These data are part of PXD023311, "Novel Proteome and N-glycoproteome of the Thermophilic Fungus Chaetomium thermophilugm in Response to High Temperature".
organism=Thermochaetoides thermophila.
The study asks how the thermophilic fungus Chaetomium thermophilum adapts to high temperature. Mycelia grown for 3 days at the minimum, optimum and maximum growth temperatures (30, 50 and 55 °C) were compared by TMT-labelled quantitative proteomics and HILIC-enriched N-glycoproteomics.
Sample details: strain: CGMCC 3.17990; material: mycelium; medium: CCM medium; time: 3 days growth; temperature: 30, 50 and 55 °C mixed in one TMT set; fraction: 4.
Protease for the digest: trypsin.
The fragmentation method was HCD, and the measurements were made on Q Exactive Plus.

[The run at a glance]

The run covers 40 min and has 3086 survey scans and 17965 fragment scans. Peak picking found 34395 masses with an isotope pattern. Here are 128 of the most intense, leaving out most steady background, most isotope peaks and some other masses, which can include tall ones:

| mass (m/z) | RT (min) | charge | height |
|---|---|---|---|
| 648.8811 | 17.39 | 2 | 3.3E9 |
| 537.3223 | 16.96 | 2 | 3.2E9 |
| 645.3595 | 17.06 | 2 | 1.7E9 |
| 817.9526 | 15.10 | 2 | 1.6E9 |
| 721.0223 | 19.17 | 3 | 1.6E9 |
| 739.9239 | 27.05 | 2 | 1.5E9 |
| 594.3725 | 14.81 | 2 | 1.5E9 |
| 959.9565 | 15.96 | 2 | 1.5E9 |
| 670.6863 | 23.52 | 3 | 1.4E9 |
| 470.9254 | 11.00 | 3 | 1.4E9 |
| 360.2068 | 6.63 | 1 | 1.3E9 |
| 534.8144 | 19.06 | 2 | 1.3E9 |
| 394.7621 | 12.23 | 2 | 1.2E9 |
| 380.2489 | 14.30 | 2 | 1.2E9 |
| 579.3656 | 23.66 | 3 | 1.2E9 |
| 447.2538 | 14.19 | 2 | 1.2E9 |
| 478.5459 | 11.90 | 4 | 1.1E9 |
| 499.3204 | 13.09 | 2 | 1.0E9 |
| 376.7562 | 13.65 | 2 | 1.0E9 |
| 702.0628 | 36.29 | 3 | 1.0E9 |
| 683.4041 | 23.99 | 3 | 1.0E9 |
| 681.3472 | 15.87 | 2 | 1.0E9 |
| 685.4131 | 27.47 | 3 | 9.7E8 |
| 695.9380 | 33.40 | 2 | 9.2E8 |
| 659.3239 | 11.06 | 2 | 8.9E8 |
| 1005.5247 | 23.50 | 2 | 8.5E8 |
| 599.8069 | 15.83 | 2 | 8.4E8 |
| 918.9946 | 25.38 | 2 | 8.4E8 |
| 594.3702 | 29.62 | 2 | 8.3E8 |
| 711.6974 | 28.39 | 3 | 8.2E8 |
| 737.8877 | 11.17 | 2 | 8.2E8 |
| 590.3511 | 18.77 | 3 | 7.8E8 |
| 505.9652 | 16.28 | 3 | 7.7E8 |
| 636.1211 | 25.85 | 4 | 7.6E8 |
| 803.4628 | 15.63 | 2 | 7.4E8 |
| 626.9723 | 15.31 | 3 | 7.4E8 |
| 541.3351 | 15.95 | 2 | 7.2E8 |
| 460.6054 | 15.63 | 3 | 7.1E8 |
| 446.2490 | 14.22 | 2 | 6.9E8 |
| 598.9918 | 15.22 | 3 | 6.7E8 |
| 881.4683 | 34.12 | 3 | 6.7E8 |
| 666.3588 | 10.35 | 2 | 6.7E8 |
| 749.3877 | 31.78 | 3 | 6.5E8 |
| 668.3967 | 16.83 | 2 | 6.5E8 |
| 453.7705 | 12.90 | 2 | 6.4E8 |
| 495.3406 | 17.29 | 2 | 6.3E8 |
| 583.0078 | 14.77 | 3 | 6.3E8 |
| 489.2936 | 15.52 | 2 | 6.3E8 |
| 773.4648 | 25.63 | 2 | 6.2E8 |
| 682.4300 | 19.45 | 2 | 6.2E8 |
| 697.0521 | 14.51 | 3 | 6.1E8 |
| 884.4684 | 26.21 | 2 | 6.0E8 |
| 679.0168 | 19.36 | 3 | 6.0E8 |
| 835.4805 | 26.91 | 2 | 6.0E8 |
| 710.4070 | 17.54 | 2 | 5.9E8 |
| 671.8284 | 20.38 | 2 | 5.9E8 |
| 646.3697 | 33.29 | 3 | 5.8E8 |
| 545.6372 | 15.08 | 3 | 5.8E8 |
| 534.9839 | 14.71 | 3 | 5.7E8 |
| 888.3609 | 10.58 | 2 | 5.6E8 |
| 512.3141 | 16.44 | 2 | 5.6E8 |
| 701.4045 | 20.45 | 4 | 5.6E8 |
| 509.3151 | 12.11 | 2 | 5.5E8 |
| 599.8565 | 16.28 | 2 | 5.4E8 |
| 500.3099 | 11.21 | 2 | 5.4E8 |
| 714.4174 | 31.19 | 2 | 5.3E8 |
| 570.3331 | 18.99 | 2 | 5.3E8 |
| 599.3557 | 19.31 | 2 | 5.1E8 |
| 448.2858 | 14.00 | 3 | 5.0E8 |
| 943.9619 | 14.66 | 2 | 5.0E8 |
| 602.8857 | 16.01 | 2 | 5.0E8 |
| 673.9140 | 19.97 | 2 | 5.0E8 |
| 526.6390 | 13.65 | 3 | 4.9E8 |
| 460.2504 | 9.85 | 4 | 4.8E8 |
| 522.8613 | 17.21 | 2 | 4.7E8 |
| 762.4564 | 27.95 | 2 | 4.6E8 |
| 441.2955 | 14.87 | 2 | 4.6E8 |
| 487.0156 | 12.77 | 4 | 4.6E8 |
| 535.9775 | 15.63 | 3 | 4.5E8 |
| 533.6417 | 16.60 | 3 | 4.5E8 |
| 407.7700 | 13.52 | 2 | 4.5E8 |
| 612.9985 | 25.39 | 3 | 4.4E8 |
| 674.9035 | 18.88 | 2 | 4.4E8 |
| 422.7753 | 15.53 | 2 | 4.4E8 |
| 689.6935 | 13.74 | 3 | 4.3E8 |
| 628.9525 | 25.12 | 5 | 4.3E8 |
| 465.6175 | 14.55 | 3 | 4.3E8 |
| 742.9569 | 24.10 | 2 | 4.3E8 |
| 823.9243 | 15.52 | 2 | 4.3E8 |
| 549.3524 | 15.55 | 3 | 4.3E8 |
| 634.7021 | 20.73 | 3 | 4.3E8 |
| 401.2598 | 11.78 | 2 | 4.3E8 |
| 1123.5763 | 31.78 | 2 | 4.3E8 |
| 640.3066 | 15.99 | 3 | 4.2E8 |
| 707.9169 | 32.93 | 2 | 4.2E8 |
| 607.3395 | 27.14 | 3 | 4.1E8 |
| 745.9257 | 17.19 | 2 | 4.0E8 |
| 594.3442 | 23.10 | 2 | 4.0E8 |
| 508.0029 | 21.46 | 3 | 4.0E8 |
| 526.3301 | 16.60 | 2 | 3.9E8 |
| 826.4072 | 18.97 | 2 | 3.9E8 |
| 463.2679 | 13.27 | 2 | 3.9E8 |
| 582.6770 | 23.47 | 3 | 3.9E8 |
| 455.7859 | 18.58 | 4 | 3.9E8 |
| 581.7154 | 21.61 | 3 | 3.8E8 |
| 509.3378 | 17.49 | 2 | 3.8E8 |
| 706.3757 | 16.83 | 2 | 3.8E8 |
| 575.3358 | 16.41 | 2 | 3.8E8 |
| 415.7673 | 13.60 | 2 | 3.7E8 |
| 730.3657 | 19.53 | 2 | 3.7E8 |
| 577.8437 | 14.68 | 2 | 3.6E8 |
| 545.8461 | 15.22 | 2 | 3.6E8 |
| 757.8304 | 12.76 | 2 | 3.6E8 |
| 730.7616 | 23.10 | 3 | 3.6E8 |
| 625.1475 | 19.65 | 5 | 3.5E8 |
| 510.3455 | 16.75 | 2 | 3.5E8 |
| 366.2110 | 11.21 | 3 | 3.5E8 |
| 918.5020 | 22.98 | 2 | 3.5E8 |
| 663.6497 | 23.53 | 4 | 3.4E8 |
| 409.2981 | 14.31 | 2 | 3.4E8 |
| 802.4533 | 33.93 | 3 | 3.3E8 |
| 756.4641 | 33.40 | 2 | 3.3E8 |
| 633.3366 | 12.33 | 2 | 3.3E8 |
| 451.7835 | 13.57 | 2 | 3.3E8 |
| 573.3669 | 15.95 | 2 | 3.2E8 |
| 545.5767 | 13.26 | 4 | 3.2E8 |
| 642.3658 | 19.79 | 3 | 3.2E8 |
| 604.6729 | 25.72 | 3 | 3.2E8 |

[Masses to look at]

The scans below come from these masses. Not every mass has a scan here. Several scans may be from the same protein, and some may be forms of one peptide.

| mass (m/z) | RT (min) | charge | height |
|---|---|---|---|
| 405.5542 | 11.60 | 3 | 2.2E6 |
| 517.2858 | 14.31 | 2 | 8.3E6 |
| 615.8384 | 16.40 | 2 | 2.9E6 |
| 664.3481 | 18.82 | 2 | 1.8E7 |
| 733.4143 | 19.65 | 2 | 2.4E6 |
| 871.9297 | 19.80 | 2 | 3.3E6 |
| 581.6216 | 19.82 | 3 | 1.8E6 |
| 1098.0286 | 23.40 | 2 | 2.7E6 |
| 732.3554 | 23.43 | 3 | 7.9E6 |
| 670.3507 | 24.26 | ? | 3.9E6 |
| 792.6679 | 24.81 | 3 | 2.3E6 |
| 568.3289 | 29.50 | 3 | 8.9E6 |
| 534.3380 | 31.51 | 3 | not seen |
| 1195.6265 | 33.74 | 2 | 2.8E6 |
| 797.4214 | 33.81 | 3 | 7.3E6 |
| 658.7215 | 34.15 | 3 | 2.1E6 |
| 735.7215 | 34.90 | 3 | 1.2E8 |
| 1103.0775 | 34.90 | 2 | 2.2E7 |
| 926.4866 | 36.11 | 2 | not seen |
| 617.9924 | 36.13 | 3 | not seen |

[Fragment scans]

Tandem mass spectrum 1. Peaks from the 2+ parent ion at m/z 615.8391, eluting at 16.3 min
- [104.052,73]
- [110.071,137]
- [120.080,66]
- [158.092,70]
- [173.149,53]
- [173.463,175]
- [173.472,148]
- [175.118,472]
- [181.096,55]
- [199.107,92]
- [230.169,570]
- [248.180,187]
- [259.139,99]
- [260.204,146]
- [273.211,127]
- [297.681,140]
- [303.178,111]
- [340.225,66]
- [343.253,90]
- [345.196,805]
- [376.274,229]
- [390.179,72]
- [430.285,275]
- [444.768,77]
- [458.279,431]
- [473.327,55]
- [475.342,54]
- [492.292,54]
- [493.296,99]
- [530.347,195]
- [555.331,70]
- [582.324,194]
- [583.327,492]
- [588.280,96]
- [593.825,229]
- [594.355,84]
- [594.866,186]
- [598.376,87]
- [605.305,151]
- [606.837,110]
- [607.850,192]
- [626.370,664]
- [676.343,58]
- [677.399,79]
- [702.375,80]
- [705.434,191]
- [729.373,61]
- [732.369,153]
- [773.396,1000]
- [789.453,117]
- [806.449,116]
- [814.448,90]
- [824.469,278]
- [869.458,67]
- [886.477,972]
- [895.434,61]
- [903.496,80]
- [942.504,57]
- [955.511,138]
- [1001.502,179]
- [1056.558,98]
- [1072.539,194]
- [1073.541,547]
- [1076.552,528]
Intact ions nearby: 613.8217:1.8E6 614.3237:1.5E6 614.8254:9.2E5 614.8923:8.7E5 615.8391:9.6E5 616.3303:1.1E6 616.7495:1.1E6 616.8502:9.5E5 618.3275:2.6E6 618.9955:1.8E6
Fragment ions: immonium M 104.052 | y1-NH3 158.092 | y1 175.118 | internal PT-H2O 181.096 | internal PT 199.107 | tag ion 230.169 | y2-NH3 259.139 | b1 345.196 | y3-NH3 390.179 | a2 430.285 | b2 458.279 | b3 555.331 | y5-NH3 588.280 | a4 598.376 | y5 605.305 | parent-H2O++ 606.837 | b4 626.370 | y6 676.343 | y7 773.396 | b6 824.469 | y8-NH3 869.458 | y8 886.477 | b7 955.511 | b8 1056.558
Ranking:
  [TMT6plex]-DLPAPTMTR | 99%

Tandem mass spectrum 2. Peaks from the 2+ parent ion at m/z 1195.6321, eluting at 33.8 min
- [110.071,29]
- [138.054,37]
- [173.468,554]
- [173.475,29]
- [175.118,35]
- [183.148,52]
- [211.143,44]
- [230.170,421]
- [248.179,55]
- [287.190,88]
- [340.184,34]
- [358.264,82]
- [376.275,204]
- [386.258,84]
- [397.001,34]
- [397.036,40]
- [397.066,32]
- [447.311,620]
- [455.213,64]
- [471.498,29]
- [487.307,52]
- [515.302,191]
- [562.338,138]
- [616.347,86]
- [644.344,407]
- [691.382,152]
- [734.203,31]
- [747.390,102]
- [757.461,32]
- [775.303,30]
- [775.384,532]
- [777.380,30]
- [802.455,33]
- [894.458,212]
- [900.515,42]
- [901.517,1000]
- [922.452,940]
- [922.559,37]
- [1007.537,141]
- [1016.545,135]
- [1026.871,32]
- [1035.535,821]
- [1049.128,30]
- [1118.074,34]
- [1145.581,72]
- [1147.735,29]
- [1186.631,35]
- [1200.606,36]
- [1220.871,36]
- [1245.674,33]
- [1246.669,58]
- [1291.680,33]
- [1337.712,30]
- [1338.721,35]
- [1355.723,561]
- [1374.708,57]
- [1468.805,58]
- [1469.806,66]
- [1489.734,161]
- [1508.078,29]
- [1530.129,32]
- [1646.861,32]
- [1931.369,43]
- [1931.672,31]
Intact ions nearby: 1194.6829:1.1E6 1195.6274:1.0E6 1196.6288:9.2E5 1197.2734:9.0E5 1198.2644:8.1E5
Fragment ions: internal LP-CO 183.148 | internal LP 211.143 | tag ion 230.170 | b1 287.190 | internal PIE 340.184 | a2 358.264 | y1 376.275 | b2 386.258 | y2 447.311 | internal PIED 455.213 | a3 487.307 | b3 515.302 | y3 562.338 | a4 616.347 | b4 644.344 | y4 691.382 | a5 747.390 | b5 775.384 | a6 894.458 | y6 901.517 | b6 922.452 | a7 1007.537 | y7 1016.545 | b7 1035.535 | y8 1145.581 | parent-H2O++ 1186.631 | b9 1245.674 | y10-H2O 1337.712 | y10-H2O M+1 1338.721 | y10 1355.723 | b10 1374.708 | y11 1468.805 | y11 M+1 1469.806 | b11 1489.734
Ranking:
  [TMT6plex]-GVEEMFLPIEDPIEDAK[TMT6plex] | 99%

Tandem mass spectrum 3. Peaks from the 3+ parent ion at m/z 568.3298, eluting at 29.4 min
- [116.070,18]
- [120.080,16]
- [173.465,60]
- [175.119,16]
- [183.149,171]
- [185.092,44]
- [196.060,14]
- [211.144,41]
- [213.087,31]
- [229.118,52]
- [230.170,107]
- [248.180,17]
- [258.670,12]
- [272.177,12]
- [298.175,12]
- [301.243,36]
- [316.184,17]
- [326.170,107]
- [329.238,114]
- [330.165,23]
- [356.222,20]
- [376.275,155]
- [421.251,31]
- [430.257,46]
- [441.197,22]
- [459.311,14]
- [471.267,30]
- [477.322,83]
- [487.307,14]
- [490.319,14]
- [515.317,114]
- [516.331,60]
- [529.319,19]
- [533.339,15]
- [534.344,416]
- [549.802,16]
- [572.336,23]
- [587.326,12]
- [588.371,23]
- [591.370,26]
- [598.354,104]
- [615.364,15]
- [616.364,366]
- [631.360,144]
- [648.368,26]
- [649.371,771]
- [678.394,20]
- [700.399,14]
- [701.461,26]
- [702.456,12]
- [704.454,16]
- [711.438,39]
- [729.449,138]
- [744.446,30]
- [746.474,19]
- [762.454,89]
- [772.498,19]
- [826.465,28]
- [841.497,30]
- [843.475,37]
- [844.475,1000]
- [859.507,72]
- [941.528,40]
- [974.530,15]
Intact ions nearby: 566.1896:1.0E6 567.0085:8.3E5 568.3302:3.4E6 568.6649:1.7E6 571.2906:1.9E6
Fragment ions: internal PI-CO 183.149 | internal DP-CO 185.092 | internal PI 211.144 | internal DP 213.087 | internal ID 229.118 | tag ion 230.170 | y3-H2O++ 258.670 | a1 301.243 | y4-H2O++ 316.184 | internal IDP 326.170 | b1 329.238 | internal TID 330.165 | y1 376.275 | y6-H2O++ 421.251 | y6++ 430.257 | internal DPID 441.197 | y2-H2O 459.311 | y2 477.322 | b2 515.317 | y3-H2O 516.331 | y3 534.344 | a3 588.371 | b3-H2O 598.354 | b3 616.364 | y4-H2O 631.360 | y4 649.371 | b4-H2O 711.438 | b4 729.449 | y5-H2O 744.446 | y5 762.454 | b5-H2O 826.465 | y6-H2O 841.497 | b5 844.475 | y6 859.507 | b6 941.528 | y7 974.530
Ranking:
  [TMT6plex]-VWTIDPIDGTK[TMT6plex] | 99%

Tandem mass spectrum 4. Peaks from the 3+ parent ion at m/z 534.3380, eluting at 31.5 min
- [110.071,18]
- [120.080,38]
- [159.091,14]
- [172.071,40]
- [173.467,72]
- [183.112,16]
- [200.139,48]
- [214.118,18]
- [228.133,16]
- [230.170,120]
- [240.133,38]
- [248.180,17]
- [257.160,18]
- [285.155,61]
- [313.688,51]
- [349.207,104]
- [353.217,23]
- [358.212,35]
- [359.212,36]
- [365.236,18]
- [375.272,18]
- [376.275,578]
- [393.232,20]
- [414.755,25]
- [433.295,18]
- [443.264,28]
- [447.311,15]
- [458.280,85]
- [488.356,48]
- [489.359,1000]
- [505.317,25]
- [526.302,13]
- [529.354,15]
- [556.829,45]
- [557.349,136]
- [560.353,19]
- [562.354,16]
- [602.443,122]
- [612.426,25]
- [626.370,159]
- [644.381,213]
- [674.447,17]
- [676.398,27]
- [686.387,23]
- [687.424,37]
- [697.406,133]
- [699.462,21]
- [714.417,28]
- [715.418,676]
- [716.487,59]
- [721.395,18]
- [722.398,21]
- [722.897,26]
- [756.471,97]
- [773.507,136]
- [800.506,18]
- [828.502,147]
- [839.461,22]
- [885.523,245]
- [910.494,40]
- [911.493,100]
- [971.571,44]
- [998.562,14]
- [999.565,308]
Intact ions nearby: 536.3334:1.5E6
Fragment ions: internal GN 172.071 | internal NI-CO 200.139 | internal NI 228.133 | tag ion 230.170 | internal LGN 285.155 | b1 359.212 | y1 376.275 | b2 458.280 | y2 489.359 | a3 529.354 | b3 557.349 | y3 602.443 | b4-H2O 626.370 | b4 644.381 | a5 687.424 | b5-H2O 697.406 | y4-NH3 699.462 | b5 715.418 | y4 716.487 | y5 773.507 | a6 800.506 | b6 828.502 | b7 885.523 | a8 971.571 | b8 999.565
Ranking:
  [TMT6plex]-EVVSALGNILK[TMT6plex] | 99%

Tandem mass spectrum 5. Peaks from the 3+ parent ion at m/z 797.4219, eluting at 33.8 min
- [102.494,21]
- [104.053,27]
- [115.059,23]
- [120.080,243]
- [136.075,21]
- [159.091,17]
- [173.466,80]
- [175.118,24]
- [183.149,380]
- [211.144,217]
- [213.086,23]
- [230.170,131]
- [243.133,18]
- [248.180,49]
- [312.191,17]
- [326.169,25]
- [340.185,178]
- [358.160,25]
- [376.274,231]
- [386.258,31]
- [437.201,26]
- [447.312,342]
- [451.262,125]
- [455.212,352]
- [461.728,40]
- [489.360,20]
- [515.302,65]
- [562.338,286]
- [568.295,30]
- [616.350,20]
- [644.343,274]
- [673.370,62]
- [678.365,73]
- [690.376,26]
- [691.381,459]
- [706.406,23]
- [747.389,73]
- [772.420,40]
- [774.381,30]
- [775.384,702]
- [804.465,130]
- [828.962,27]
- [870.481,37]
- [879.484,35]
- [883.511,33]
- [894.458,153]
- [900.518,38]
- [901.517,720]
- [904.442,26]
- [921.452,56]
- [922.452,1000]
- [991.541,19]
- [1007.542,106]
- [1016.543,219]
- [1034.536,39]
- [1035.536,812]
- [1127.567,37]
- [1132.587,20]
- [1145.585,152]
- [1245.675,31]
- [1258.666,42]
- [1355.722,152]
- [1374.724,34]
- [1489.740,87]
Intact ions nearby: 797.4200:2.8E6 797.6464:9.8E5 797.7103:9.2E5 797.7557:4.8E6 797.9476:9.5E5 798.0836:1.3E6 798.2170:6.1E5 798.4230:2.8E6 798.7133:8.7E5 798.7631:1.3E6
Same neutral mass as scan 2, in a different charge state and at about the same time. Recurring here: that scan's y1, y2, y3, y4, y6, y7, y8 and y10.
Fragment ions: immonium M 104.053 | immonium F 120.080 | internal LP-CO 183.149 | internal LP 211.144 | internal DP 213.086 | tag ion 230.170 | internal IE 243.133 | internal DPI 326.169 | internal PIE 340.185 | internal VEE 358.160 | y1 376.274 | b2 386.258 | y2 447.312 | y6++ 451.262 | internal PIED 455.212 | b3 515.302 | y3 562.338 | a4 616.350 | b4 644.343 | y4-H2O 673.370 | y10++ 678.365 | y4 691.381 | a5 747.389 | b5 775.384 | y5 804.465 | y6-H2O 883.511 | a6 894.458 | y6 901.517 | b6-H2O 904.442 | b6 922.452 | a7 1007.542 | y7 1016.543 | b7 1035.536 | y8-H2O 1127.567 | b8 1132.587 | y8 1145.585 | b9 1245.675 | y9 1258.666 | y10 1355.722 | b10 1374.724 | b11 1489.740
Ranking:
  [TMT6plex]-GVEEMFLPIEDPIEDAK[TMT6plex] | 99%

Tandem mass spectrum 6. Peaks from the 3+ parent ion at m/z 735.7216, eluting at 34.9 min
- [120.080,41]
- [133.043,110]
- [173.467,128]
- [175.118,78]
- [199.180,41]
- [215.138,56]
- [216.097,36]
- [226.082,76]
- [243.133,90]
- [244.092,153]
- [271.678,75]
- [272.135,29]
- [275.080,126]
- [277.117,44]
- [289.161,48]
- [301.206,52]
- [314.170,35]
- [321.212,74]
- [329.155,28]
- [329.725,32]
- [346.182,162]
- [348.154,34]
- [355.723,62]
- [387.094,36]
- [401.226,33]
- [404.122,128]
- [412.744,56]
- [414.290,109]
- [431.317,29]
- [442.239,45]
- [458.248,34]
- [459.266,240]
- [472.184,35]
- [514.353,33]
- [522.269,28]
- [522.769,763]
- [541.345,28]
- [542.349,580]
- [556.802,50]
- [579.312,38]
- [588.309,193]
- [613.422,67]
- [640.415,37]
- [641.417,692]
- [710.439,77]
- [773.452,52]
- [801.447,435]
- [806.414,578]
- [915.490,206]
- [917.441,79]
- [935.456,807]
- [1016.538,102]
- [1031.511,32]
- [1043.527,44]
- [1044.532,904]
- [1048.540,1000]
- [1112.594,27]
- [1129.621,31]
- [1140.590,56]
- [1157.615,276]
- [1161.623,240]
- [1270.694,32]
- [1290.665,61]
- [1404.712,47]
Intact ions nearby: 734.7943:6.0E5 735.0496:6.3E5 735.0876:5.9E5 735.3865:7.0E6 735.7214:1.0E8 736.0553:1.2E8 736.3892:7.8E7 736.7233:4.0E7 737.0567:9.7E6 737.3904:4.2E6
Fragment ions: immonium F 120.080 | immonium C(cam) 133.043 | y1 175.118 | internal EI-CO 215.138 | internal NE-CO 216.097 | internal NE-H2O 226.082 | internal EI 243.133 | internal NE 244.092 | y2-NH3 272.135 | internal C[Carbamidomethyl]N 275.080 | internal FE 277.117 | y2 289.161 | b1 301.206 | internal IEA 314.170 | y3-NH3 329.155 | y3 346.182 | internal EAF 348.154 | internal C[Carbamidomethyl]NE 404.122 | b2 414.290 | y4-NH3 442.239 | y4 459.266 | a3 514.353 | b3 542.349 | y5 588.309 | a4 613.422 | b4 641.417 | a5 773.452 | b5 801.447 | y7 806.414 | b6 915.490 | y8-H2O 917.441 | y8 935.456 | a7 1016.538 | y9-NH3 1031.511 | b7 1044.532 | y9 1048.540 | a8 1129.621 | b8-NH3 1140.590 | b8 1157.615 | y10 1161.623 | b9 1270.694 | y11 1290.665 | y12 1404.712
Ranking:
  [TMT6plex]-ALQVC[Carbamidomethyl]NEIIEAFELGNR | 99%

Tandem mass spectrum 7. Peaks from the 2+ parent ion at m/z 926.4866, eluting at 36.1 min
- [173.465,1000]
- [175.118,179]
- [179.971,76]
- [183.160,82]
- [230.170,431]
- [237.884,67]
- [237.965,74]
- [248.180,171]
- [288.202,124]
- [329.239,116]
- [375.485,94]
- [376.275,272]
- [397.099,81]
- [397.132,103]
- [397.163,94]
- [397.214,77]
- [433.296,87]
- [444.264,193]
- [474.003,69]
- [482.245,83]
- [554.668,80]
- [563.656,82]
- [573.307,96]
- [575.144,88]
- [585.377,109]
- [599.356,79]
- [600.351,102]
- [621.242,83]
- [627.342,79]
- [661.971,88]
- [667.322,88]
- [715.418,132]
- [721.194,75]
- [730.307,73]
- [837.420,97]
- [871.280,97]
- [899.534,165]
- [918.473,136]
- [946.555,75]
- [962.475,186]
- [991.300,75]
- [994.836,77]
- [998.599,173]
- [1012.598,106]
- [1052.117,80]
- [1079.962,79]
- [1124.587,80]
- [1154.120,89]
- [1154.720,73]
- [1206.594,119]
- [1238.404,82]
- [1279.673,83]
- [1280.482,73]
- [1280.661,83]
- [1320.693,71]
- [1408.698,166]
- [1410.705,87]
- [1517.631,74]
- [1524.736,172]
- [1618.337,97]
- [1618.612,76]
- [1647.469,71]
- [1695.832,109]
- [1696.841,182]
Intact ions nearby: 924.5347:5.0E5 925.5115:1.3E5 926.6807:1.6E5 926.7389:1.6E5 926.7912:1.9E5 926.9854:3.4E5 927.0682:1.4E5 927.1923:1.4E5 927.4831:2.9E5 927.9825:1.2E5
Fragment ions: y1 175.118 | tag ion 230.170 | y2 288.202 | b1 329.239 | b2 444.264 | b3 573.307 | b6 962.475 | b8 1206.594 | y11 1408.698
Ranking:
  [TMT6plex]-VDEFNQMLLNMIR | 99%

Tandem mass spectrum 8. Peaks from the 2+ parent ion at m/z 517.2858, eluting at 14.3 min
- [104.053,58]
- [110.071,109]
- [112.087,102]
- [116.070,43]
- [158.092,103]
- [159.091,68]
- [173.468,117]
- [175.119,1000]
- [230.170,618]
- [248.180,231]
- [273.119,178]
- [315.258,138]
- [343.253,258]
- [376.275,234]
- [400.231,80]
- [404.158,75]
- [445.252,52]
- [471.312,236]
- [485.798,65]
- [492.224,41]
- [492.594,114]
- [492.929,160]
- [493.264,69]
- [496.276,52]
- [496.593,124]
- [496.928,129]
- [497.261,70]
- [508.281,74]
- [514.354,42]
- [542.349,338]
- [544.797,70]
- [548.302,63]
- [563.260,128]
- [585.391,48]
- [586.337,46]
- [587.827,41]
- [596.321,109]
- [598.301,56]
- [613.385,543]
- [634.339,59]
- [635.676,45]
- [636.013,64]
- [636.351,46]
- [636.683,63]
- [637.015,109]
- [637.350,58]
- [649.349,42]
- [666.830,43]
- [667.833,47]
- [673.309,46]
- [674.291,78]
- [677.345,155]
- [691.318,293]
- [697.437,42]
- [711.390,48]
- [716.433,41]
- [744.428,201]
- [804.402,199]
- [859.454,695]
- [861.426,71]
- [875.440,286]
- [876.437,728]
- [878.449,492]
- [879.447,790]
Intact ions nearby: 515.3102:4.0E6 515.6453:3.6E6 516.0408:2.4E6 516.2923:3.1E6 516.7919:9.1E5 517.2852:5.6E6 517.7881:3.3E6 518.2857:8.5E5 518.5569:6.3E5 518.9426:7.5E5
Fragment ions: immonium M 104.053 | immonium R-NH3 112.087 | y1-NH3 158.092 | y1 175.119 | tag ion 230.170 | y2-NH3 273.119 | a1 315.258 | b1 343.253 | y3-NH3 404.158 | b2 471.312 | y4 492.224 | parent-H2O++ 508.281 | a3 514.354 | b3 542.349 | y5 563.260 | a4 585.391 | b4 613.385 | y6-H2O 673.309 | y6-NH3 674.291 | y6 691.318 | a5 716.433 | b5 744.428 | b6 859.454
Ranking:
  [TMT6plex]-LQAAMDR | 99%

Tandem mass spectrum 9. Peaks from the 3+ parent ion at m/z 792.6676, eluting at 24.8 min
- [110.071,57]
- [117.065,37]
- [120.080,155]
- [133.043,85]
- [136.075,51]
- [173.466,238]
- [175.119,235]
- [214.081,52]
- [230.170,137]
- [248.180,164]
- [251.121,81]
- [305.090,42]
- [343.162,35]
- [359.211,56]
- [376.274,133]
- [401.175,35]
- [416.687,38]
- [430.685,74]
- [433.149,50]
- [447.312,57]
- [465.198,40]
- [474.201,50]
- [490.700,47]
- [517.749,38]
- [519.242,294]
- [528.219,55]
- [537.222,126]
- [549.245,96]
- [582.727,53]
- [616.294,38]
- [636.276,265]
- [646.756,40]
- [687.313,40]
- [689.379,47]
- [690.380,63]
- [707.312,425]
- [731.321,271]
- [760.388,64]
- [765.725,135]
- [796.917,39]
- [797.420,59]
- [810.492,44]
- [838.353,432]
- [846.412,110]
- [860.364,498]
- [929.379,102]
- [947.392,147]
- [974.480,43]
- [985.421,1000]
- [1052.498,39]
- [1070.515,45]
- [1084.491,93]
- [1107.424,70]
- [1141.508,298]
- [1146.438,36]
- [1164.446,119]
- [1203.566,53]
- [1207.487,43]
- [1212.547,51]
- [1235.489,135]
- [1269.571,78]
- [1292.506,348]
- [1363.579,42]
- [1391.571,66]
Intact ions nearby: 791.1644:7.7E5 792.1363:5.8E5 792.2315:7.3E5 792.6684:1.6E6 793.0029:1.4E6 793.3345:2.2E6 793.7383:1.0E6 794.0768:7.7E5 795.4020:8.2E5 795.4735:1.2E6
Fragment ions: immonium F 120.080 | immonium C(cam) 133.043 | y1 175.119 | tag ion 230.170 | internal SC[Carbamidomethyl]G 305.090 | b1 359.211 | y3-NH3 401.175 | b2 519.242 | y4 549.245 | b3 616.294 | y5 636.276 | y6 707.312 | b4 731.321 | y7 838.353 | b5 860.364 | y17++ 929.379 | b6 947.392 | y8 985.421 | y9 1084.491 | b7 1107.424 | y10 1141.508 | b8-H2O 1146.438 | b8 1164.446 | a9 1207.487 | y11 1212.547 | b9 1235.489 | y12 1269.571 | b10 1292.506 | a11 1363.579 | b11 1391.571
Ranking:
  [TMT6plex]-EC[Carbamidomethyl]PN[Deamidated]ESC[Carbamidomethyl]GAGVFMASMQDR | 99%

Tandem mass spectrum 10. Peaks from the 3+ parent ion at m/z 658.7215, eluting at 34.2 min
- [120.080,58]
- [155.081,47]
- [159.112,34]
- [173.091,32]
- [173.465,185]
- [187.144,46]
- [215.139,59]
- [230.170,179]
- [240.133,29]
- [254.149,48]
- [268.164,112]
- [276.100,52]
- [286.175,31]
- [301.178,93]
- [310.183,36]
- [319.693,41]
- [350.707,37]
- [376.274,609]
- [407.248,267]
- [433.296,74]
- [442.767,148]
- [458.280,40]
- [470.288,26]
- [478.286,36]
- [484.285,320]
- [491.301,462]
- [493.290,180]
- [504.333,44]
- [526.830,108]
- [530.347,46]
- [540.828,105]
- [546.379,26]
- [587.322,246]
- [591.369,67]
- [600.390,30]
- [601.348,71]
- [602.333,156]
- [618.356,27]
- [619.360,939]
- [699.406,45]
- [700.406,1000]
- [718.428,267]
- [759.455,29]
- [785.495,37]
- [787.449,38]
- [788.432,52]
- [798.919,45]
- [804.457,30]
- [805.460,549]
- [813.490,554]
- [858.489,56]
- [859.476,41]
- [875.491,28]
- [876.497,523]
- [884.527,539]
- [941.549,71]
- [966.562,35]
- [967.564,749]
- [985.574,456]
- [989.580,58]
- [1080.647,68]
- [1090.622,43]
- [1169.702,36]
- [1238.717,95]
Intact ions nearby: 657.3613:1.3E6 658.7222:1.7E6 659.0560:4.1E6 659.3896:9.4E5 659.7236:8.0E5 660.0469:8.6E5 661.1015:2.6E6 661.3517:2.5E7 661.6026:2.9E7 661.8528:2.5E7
Fragment ions: internal AT-H2O 155.081 | internal AT 173.091 | internal TI-CO 187.144 | internal TI 215.139 | tag ion 230.170 | internal LAT-H2O 268.164 | internal LAT 286.175 | y3-H2O++ 301.178 | y3++ 310.183 | y1 376.274 | b2 458.280 | y2 491.301 | b3 587.322 | y3-H2O 601.348 | y3-NH3 602.333 | y3 619.360 | b4 700.406 | y4 718.428 | a5 785.495 | y5-H2O 787.449 | y5-NH3 788.432 | y5 805.460 | b5 813.490 | y6-H2O 858.489 | y6-NH3 859.476 | y6 876.497 | b6 884.527 | b7-H2O 967.564 | b7 985.574 | y7 989.580 | b8-H2O 1080.647 | y8 1090.622 | b9 1169.702 | b10-H2O 1238.717
Ranking:
  [TMT6plex]-DLELLATIASVQDK[TMT6plex] | 99%

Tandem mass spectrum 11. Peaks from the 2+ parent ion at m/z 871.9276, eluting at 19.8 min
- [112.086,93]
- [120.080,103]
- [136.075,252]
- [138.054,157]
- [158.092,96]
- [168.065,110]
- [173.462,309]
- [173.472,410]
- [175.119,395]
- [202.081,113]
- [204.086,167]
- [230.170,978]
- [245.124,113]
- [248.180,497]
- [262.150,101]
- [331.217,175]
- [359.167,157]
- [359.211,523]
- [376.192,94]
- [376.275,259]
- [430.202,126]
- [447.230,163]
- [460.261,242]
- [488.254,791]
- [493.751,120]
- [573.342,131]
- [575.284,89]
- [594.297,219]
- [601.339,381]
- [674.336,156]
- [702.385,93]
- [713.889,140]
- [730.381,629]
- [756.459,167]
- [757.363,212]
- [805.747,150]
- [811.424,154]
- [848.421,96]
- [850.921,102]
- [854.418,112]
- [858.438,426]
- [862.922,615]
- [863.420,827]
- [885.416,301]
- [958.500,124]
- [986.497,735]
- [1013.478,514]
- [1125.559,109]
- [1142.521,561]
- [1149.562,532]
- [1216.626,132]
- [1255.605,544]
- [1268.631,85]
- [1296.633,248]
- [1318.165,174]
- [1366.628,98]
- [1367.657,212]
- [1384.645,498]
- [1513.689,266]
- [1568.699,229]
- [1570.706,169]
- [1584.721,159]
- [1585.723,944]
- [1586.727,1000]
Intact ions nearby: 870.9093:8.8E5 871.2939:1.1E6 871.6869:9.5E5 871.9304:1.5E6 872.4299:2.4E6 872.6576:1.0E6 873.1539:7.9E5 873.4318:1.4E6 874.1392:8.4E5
Fragment ions: immonium R-NH3 112.086 | immonium F 120.080 | immonium Y 136.075 | y1-NH3 158.092 | y1 175.119 | internal NS 202.081 | tag ion 230.170 | y2-NH3 245.124 | y2 262.150 | a1 331.217 | y3-NH3 359.167 | b1 359.211 | y3 376.192 | y4-NH3 430.202 | y4 447.230 | a2 460.261 | b2 488.254 | a3 573.342 | y5 594.297 | b3 601.339 | a4 702.385 | b4 730.381 | y6 757.363 | b5 858.438 | parent-H2O++ 862.922 | parent-NH3++ 863.420 | y7 885.416 | a6 958.500 | b6 986.497 | y8 1013.478 | y9 1142.521 | b7 1149.562 | y10 1255.605 | a8 1268.631 | b8 1296.633 | y11-H2O 1366.628 | b9 1367.657 | y11 1384.645
Ranking:
  [TMT6plex]-EEIEQQYFANSR | 99%

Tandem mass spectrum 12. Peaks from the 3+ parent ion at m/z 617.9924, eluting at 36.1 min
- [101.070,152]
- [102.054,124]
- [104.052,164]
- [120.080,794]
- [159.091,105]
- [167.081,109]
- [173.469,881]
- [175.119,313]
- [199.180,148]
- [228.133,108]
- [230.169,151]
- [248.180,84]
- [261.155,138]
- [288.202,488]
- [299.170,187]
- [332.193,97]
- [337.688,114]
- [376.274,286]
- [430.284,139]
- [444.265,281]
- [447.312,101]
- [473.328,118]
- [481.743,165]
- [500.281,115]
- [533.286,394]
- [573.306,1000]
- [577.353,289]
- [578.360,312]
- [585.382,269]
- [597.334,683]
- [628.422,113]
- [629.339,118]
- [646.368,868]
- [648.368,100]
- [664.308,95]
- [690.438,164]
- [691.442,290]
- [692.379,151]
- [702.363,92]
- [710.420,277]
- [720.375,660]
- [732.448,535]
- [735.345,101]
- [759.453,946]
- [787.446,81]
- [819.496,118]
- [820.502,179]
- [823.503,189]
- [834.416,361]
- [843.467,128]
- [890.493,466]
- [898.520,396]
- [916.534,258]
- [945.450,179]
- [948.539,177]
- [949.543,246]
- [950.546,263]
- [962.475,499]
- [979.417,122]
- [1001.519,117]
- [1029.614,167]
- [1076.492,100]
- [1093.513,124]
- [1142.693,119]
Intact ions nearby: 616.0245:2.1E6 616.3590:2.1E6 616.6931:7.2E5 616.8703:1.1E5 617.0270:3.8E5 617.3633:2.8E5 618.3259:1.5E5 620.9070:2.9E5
Same neutral mass as scan 7, at another charge and at about the same time. The peaks in common include that scan's b2, b3, b6, y1 and y2.
Fragment ions: immonium Q 101.070 | immonium E 102.054 | immonium M 104.052 | immonium F 120.080 | y1 175.119 | internal LN 228.133 | tag ion 230.169 | y2 288.202 | b2 444.265 | y4 533.286 | b3 573.306 | y5-NH3 629.339 | y5 646.368 | a4 692.379 | b4-H2O 702.363 | b4 720.375 | y6 759.453 | b5 834.416 | y7 890.493 | b6-NH3 945.450 | b6 962.475 | y8-NH3 1001.519 | b7-NH3 1076.492 | b7 1093.513
Ranking:
  [TMT6plex]-VDEFNQMLLNMIR | 99%

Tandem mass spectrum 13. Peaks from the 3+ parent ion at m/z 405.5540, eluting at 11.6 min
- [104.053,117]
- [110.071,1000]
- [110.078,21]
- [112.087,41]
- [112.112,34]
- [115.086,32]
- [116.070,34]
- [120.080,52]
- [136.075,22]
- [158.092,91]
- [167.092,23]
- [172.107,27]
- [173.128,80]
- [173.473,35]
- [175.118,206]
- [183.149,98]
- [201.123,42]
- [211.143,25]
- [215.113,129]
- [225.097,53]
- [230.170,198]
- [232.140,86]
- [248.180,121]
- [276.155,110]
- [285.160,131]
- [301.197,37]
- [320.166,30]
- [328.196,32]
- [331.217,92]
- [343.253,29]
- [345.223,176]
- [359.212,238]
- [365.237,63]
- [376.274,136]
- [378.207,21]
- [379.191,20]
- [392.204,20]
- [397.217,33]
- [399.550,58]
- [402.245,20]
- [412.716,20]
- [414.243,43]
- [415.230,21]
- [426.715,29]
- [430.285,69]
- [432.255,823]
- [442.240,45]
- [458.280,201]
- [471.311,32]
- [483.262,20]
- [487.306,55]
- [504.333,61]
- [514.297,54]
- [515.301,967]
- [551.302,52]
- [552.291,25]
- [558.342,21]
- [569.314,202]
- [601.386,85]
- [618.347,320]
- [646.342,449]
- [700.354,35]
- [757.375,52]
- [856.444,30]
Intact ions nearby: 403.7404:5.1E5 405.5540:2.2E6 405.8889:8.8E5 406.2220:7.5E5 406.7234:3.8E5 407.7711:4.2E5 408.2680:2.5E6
Fragment ions: immonium M 104.053 | immonium H 110.071 | immonium R-NH3 112.087 | y1-NH3 158.092 | internal SL-CO 173.128 | y1 175.118 | internal SL 201.123 | y2-NH3 215.113 | internal HS 225.097 | tag ion 230.170 | y2 232.140 | y5-H2O++ 276.155 | y5++ 285.160 | y3-NH3 328.196 | a1 331.217 | y3 345.223 | b1 359.212 | y7++ 379.191 | b5++ 392.204 | parent-H2O+++ 399.550 | y4-H2O 414.243 | y4-NH3 415.230 | b6-H2O++ 426.715 | a2 430.285 | y4 432.255 | b2 458.280 | a3 487.306 | b3 515.301 | y5-H2O 551.302 | y5-NH3 552.291 | y5 569.314 | a4 618.347 | b4 646.342 | y6 700.354 | y7 757.375 | y8 856.444
Ranking:
  [TMT6plex]-EVGMHSLGR | 99%

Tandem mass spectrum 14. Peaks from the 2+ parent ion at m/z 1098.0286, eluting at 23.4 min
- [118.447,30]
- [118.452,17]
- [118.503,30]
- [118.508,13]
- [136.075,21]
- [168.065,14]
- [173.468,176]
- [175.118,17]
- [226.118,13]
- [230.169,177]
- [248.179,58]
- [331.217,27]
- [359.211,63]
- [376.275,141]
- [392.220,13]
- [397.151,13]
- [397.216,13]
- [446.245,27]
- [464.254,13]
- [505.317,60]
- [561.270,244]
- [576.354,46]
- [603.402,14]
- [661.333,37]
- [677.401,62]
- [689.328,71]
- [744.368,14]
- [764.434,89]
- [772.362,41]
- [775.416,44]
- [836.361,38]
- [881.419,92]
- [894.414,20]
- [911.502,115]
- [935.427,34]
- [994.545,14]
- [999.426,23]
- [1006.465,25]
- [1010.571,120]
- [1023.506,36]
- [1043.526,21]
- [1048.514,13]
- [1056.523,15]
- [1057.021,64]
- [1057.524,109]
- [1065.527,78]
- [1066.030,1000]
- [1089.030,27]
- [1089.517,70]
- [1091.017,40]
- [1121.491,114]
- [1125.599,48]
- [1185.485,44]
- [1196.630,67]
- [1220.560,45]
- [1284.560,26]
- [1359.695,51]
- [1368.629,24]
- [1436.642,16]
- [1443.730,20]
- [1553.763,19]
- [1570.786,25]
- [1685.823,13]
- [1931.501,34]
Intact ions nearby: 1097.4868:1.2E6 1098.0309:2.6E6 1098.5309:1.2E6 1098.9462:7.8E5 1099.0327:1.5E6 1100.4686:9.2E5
Fragment ions: immonium Y 136.075 | tag ion 230.169 | a1 331.217 | b1 359.211 | y1 376.275 | b2 446.245 | y2 505.317 | b3 561.270 | y3 576.354 | a4 661.333 | y4 677.401 | b4 689.328 | y5 764.434 | b5-CH4SO 772.362 | b5 836.361 | y6 911.502 | b6-CH4SO 935.427 | b6 999.426 | b7-CH4SO 1006.465 | y7 1010.571 | parent-CH4SO++ 1066.030 | parent-H2O++ 1089.030 | parent-NH3++ 1089.517 | b8-CH4SO 1121.491 | y8 1125.599 | b8 1185.485 | y9 1196.630 | b9-CH4SO 1220.560 | b9 1284.560 | y10 1359.695 | y12-CH4SO 1570.786 | y13-CH4SO 1685.823
Ranking:
  [TMT6plex]-ESDQM[Oxidation]YADVFSTAEK[TMT6plex] | 99%

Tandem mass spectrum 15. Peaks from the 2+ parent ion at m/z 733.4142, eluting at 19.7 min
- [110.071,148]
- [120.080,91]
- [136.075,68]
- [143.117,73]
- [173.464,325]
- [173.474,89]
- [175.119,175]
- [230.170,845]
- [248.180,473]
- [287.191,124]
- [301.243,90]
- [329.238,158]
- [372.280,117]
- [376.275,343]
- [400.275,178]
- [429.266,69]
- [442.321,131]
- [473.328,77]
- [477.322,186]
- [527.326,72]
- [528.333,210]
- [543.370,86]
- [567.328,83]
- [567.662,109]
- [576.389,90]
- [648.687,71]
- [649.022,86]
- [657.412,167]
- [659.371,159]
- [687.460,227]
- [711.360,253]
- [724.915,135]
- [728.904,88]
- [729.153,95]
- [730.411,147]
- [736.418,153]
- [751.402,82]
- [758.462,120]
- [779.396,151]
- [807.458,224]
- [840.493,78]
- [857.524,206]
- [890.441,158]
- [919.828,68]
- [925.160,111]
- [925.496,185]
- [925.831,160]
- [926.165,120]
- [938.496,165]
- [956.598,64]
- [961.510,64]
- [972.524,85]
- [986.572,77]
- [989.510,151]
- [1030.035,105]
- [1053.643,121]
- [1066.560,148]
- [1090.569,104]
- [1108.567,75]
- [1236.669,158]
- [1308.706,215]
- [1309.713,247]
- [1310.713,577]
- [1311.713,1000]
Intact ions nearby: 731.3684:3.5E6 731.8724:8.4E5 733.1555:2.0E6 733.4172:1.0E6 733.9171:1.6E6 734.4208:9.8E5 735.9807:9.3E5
Fragment ions: tag ion 230.170 | b1 287.191 | a2 372.280 | y1 376.275 | b2 400.275 | y2 477.322 | b3 528.333 | y3 576.389 | b4 659.371 | b5 730.411 | y4 736.418 | y5 807.458 | b6 890.441 | y6 938.496 | a7 961.510 | b7 989.510 | y7 1066.560
Ranking:
  [TMT6plex]-GLQMAC[Carbamidomethyl]VTK[TMT6plex] | 99%

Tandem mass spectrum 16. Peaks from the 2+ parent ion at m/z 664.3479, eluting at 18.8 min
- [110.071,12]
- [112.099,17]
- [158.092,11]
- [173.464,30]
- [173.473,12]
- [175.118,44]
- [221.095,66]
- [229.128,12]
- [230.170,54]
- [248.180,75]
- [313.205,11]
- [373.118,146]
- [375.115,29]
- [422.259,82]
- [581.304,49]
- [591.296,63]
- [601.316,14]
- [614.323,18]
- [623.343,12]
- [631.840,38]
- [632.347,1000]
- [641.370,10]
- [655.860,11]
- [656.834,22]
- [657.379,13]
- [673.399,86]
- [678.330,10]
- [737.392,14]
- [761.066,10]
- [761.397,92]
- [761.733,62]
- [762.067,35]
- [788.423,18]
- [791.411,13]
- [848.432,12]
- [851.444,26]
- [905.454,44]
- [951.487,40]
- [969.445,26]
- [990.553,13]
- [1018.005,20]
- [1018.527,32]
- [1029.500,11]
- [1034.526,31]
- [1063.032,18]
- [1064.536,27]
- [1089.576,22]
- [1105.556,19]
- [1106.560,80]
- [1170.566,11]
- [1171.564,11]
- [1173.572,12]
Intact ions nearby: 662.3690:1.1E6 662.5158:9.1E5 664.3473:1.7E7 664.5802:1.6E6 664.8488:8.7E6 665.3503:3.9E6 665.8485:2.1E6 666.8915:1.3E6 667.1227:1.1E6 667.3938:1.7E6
Fragment ions: y1-NH3 158.092 | y1 175.118 | y2-NH3 229.128 | tag ion 230.170 | b3-CH4SO 591.296 | parent-CH4SO++ 632.347 | y7 673.399 | b4-CH4SO 678.330 | y8 788.423 | b5-CH4SO 791.411 | b6-CH4SO 848.432 | b7-CH4SO 905.454 | y9 951.487 | b7 969.445 | b9-CH4SO 1089.576
Ranking:
  [TMT6plex]-M[Oxidation]YDSLGGLAR | 90%

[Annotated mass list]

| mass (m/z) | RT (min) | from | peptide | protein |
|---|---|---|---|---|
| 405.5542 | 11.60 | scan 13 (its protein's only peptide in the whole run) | [TMT6plex]-EVGMHSLGR | Protein kinase domain-containing protein (G0S0Y9) (rests on one peptide) |
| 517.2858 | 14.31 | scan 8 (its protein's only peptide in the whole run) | [TMT6plex]-LQAAMDR | Xaa-Pro aminopeptidase (G0S5L9) (rests on one peptide) |
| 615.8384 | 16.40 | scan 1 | [TMT6plex]-DLPAPTMTR | Uncharacterized protein (G0SI61) |
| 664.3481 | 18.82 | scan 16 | [TMT6plex]-M[Oxidation]YDSLGGLAR | Alpha-mannosidase (G0SGP6) |
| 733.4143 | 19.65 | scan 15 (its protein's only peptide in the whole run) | [TMT6plex]-GLQMAC[Carbamidomethyl]VTK[TMT6plex] | Peptidase A1 domain-containing protein (G0S1M2) (rests on one peptide) |
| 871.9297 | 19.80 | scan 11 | [TMT6plex]-EEIEQQYFANSR | Uncharacterized protein (G0SI61) |
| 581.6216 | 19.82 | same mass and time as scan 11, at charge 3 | [TMT6plex]-EEIEQQYFANSR | Uncharacterized protein (G0SI61) |
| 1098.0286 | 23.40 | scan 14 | [TMT6plex]-ESDQM[Oxidation]YADVFSTAEK[TMT6plex] | Alpha-mannosidase (G0SGP6) |
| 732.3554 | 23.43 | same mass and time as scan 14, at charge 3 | [TMT6plex]-ESDQM[Oxidation]YADVFSTAEK[TMT6plex] | Alpha-mannosidase (G0SGP6) |
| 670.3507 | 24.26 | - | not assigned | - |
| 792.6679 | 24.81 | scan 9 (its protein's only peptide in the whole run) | [TMT6plex]-EC[Carbamidomethyl]PN[Deamidated]ESC[Carbamidomethyl]GAGVFMASMQDR | 40S ribosomal protein S27a-like protein (G0S2X5) (rests on one peptide) |
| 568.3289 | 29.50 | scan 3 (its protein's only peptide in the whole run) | [TMT6plex]-VWTIDPIDGTK[TMT6plex] | 3'(2'),5'-bisphosphate nucleotidase (G0S8U6) (rests on one peptide) |
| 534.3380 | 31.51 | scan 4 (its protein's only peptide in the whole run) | [TMT6plex]-EVVSALGNILK[TMT6plex] | F-box domain-containing protein (G0SGR3) (rests on one peptide) |
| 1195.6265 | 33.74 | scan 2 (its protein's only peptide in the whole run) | [TMT6plex]-GVEEMFLPIEDPIEDAK[TMT6plex] | Putative heme binding protein (G0S1Y5) (rests on one peptide) |
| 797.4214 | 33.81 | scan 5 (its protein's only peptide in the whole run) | [TMT6plex]-GVEEMFLPIEDPIEDAK[TMT6plex] | Putative heme binding protein (G0S1Y5) (rests on one peptide) |
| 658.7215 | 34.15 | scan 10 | [TMT6plex]-DLELLATIASVQDK[TMT6plex] | Alpha-mannosidase (G0SGP6) |
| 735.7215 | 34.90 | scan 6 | [TMT6plex]-ALQVC[Carbamidomethyl]NEIIEAFELGNR | Alpha-mannosidase (G0SGP6) |
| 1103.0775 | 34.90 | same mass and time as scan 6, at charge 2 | [TMT6plex]-ALQVC[Carbamidomethyl]NEIIEAFELGNR | Alpha-mannosidase (G0SGP6) |
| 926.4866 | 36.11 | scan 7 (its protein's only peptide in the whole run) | [TMT6plex]-VDEFNQMLLNMIR | Uncharacterized protein (G0S7C0) (rests on one peptide) |
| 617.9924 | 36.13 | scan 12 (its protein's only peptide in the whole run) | [TMT6plex]-VDEFNQMLLNMIR | Uncharacterized protein (G0S7C0) (rests on one peptide) |

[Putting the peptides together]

- Scans 1 and 11: 2 peptides of Uncharacterized protein (CTHT_0074630, G0SI61, Chaetomium thermophilum). These scans cover residues 23-43 of its 218 residues.
- Scans 6, 10, 14 and 16: 4 peptides of Alpha-mannosidase (CTHT_0067100, G0SGP6, Chaetomium thermophilum). These scans cover residues 237-253, 579-592, 628-642 and 1021-1030 of its 1079 residues.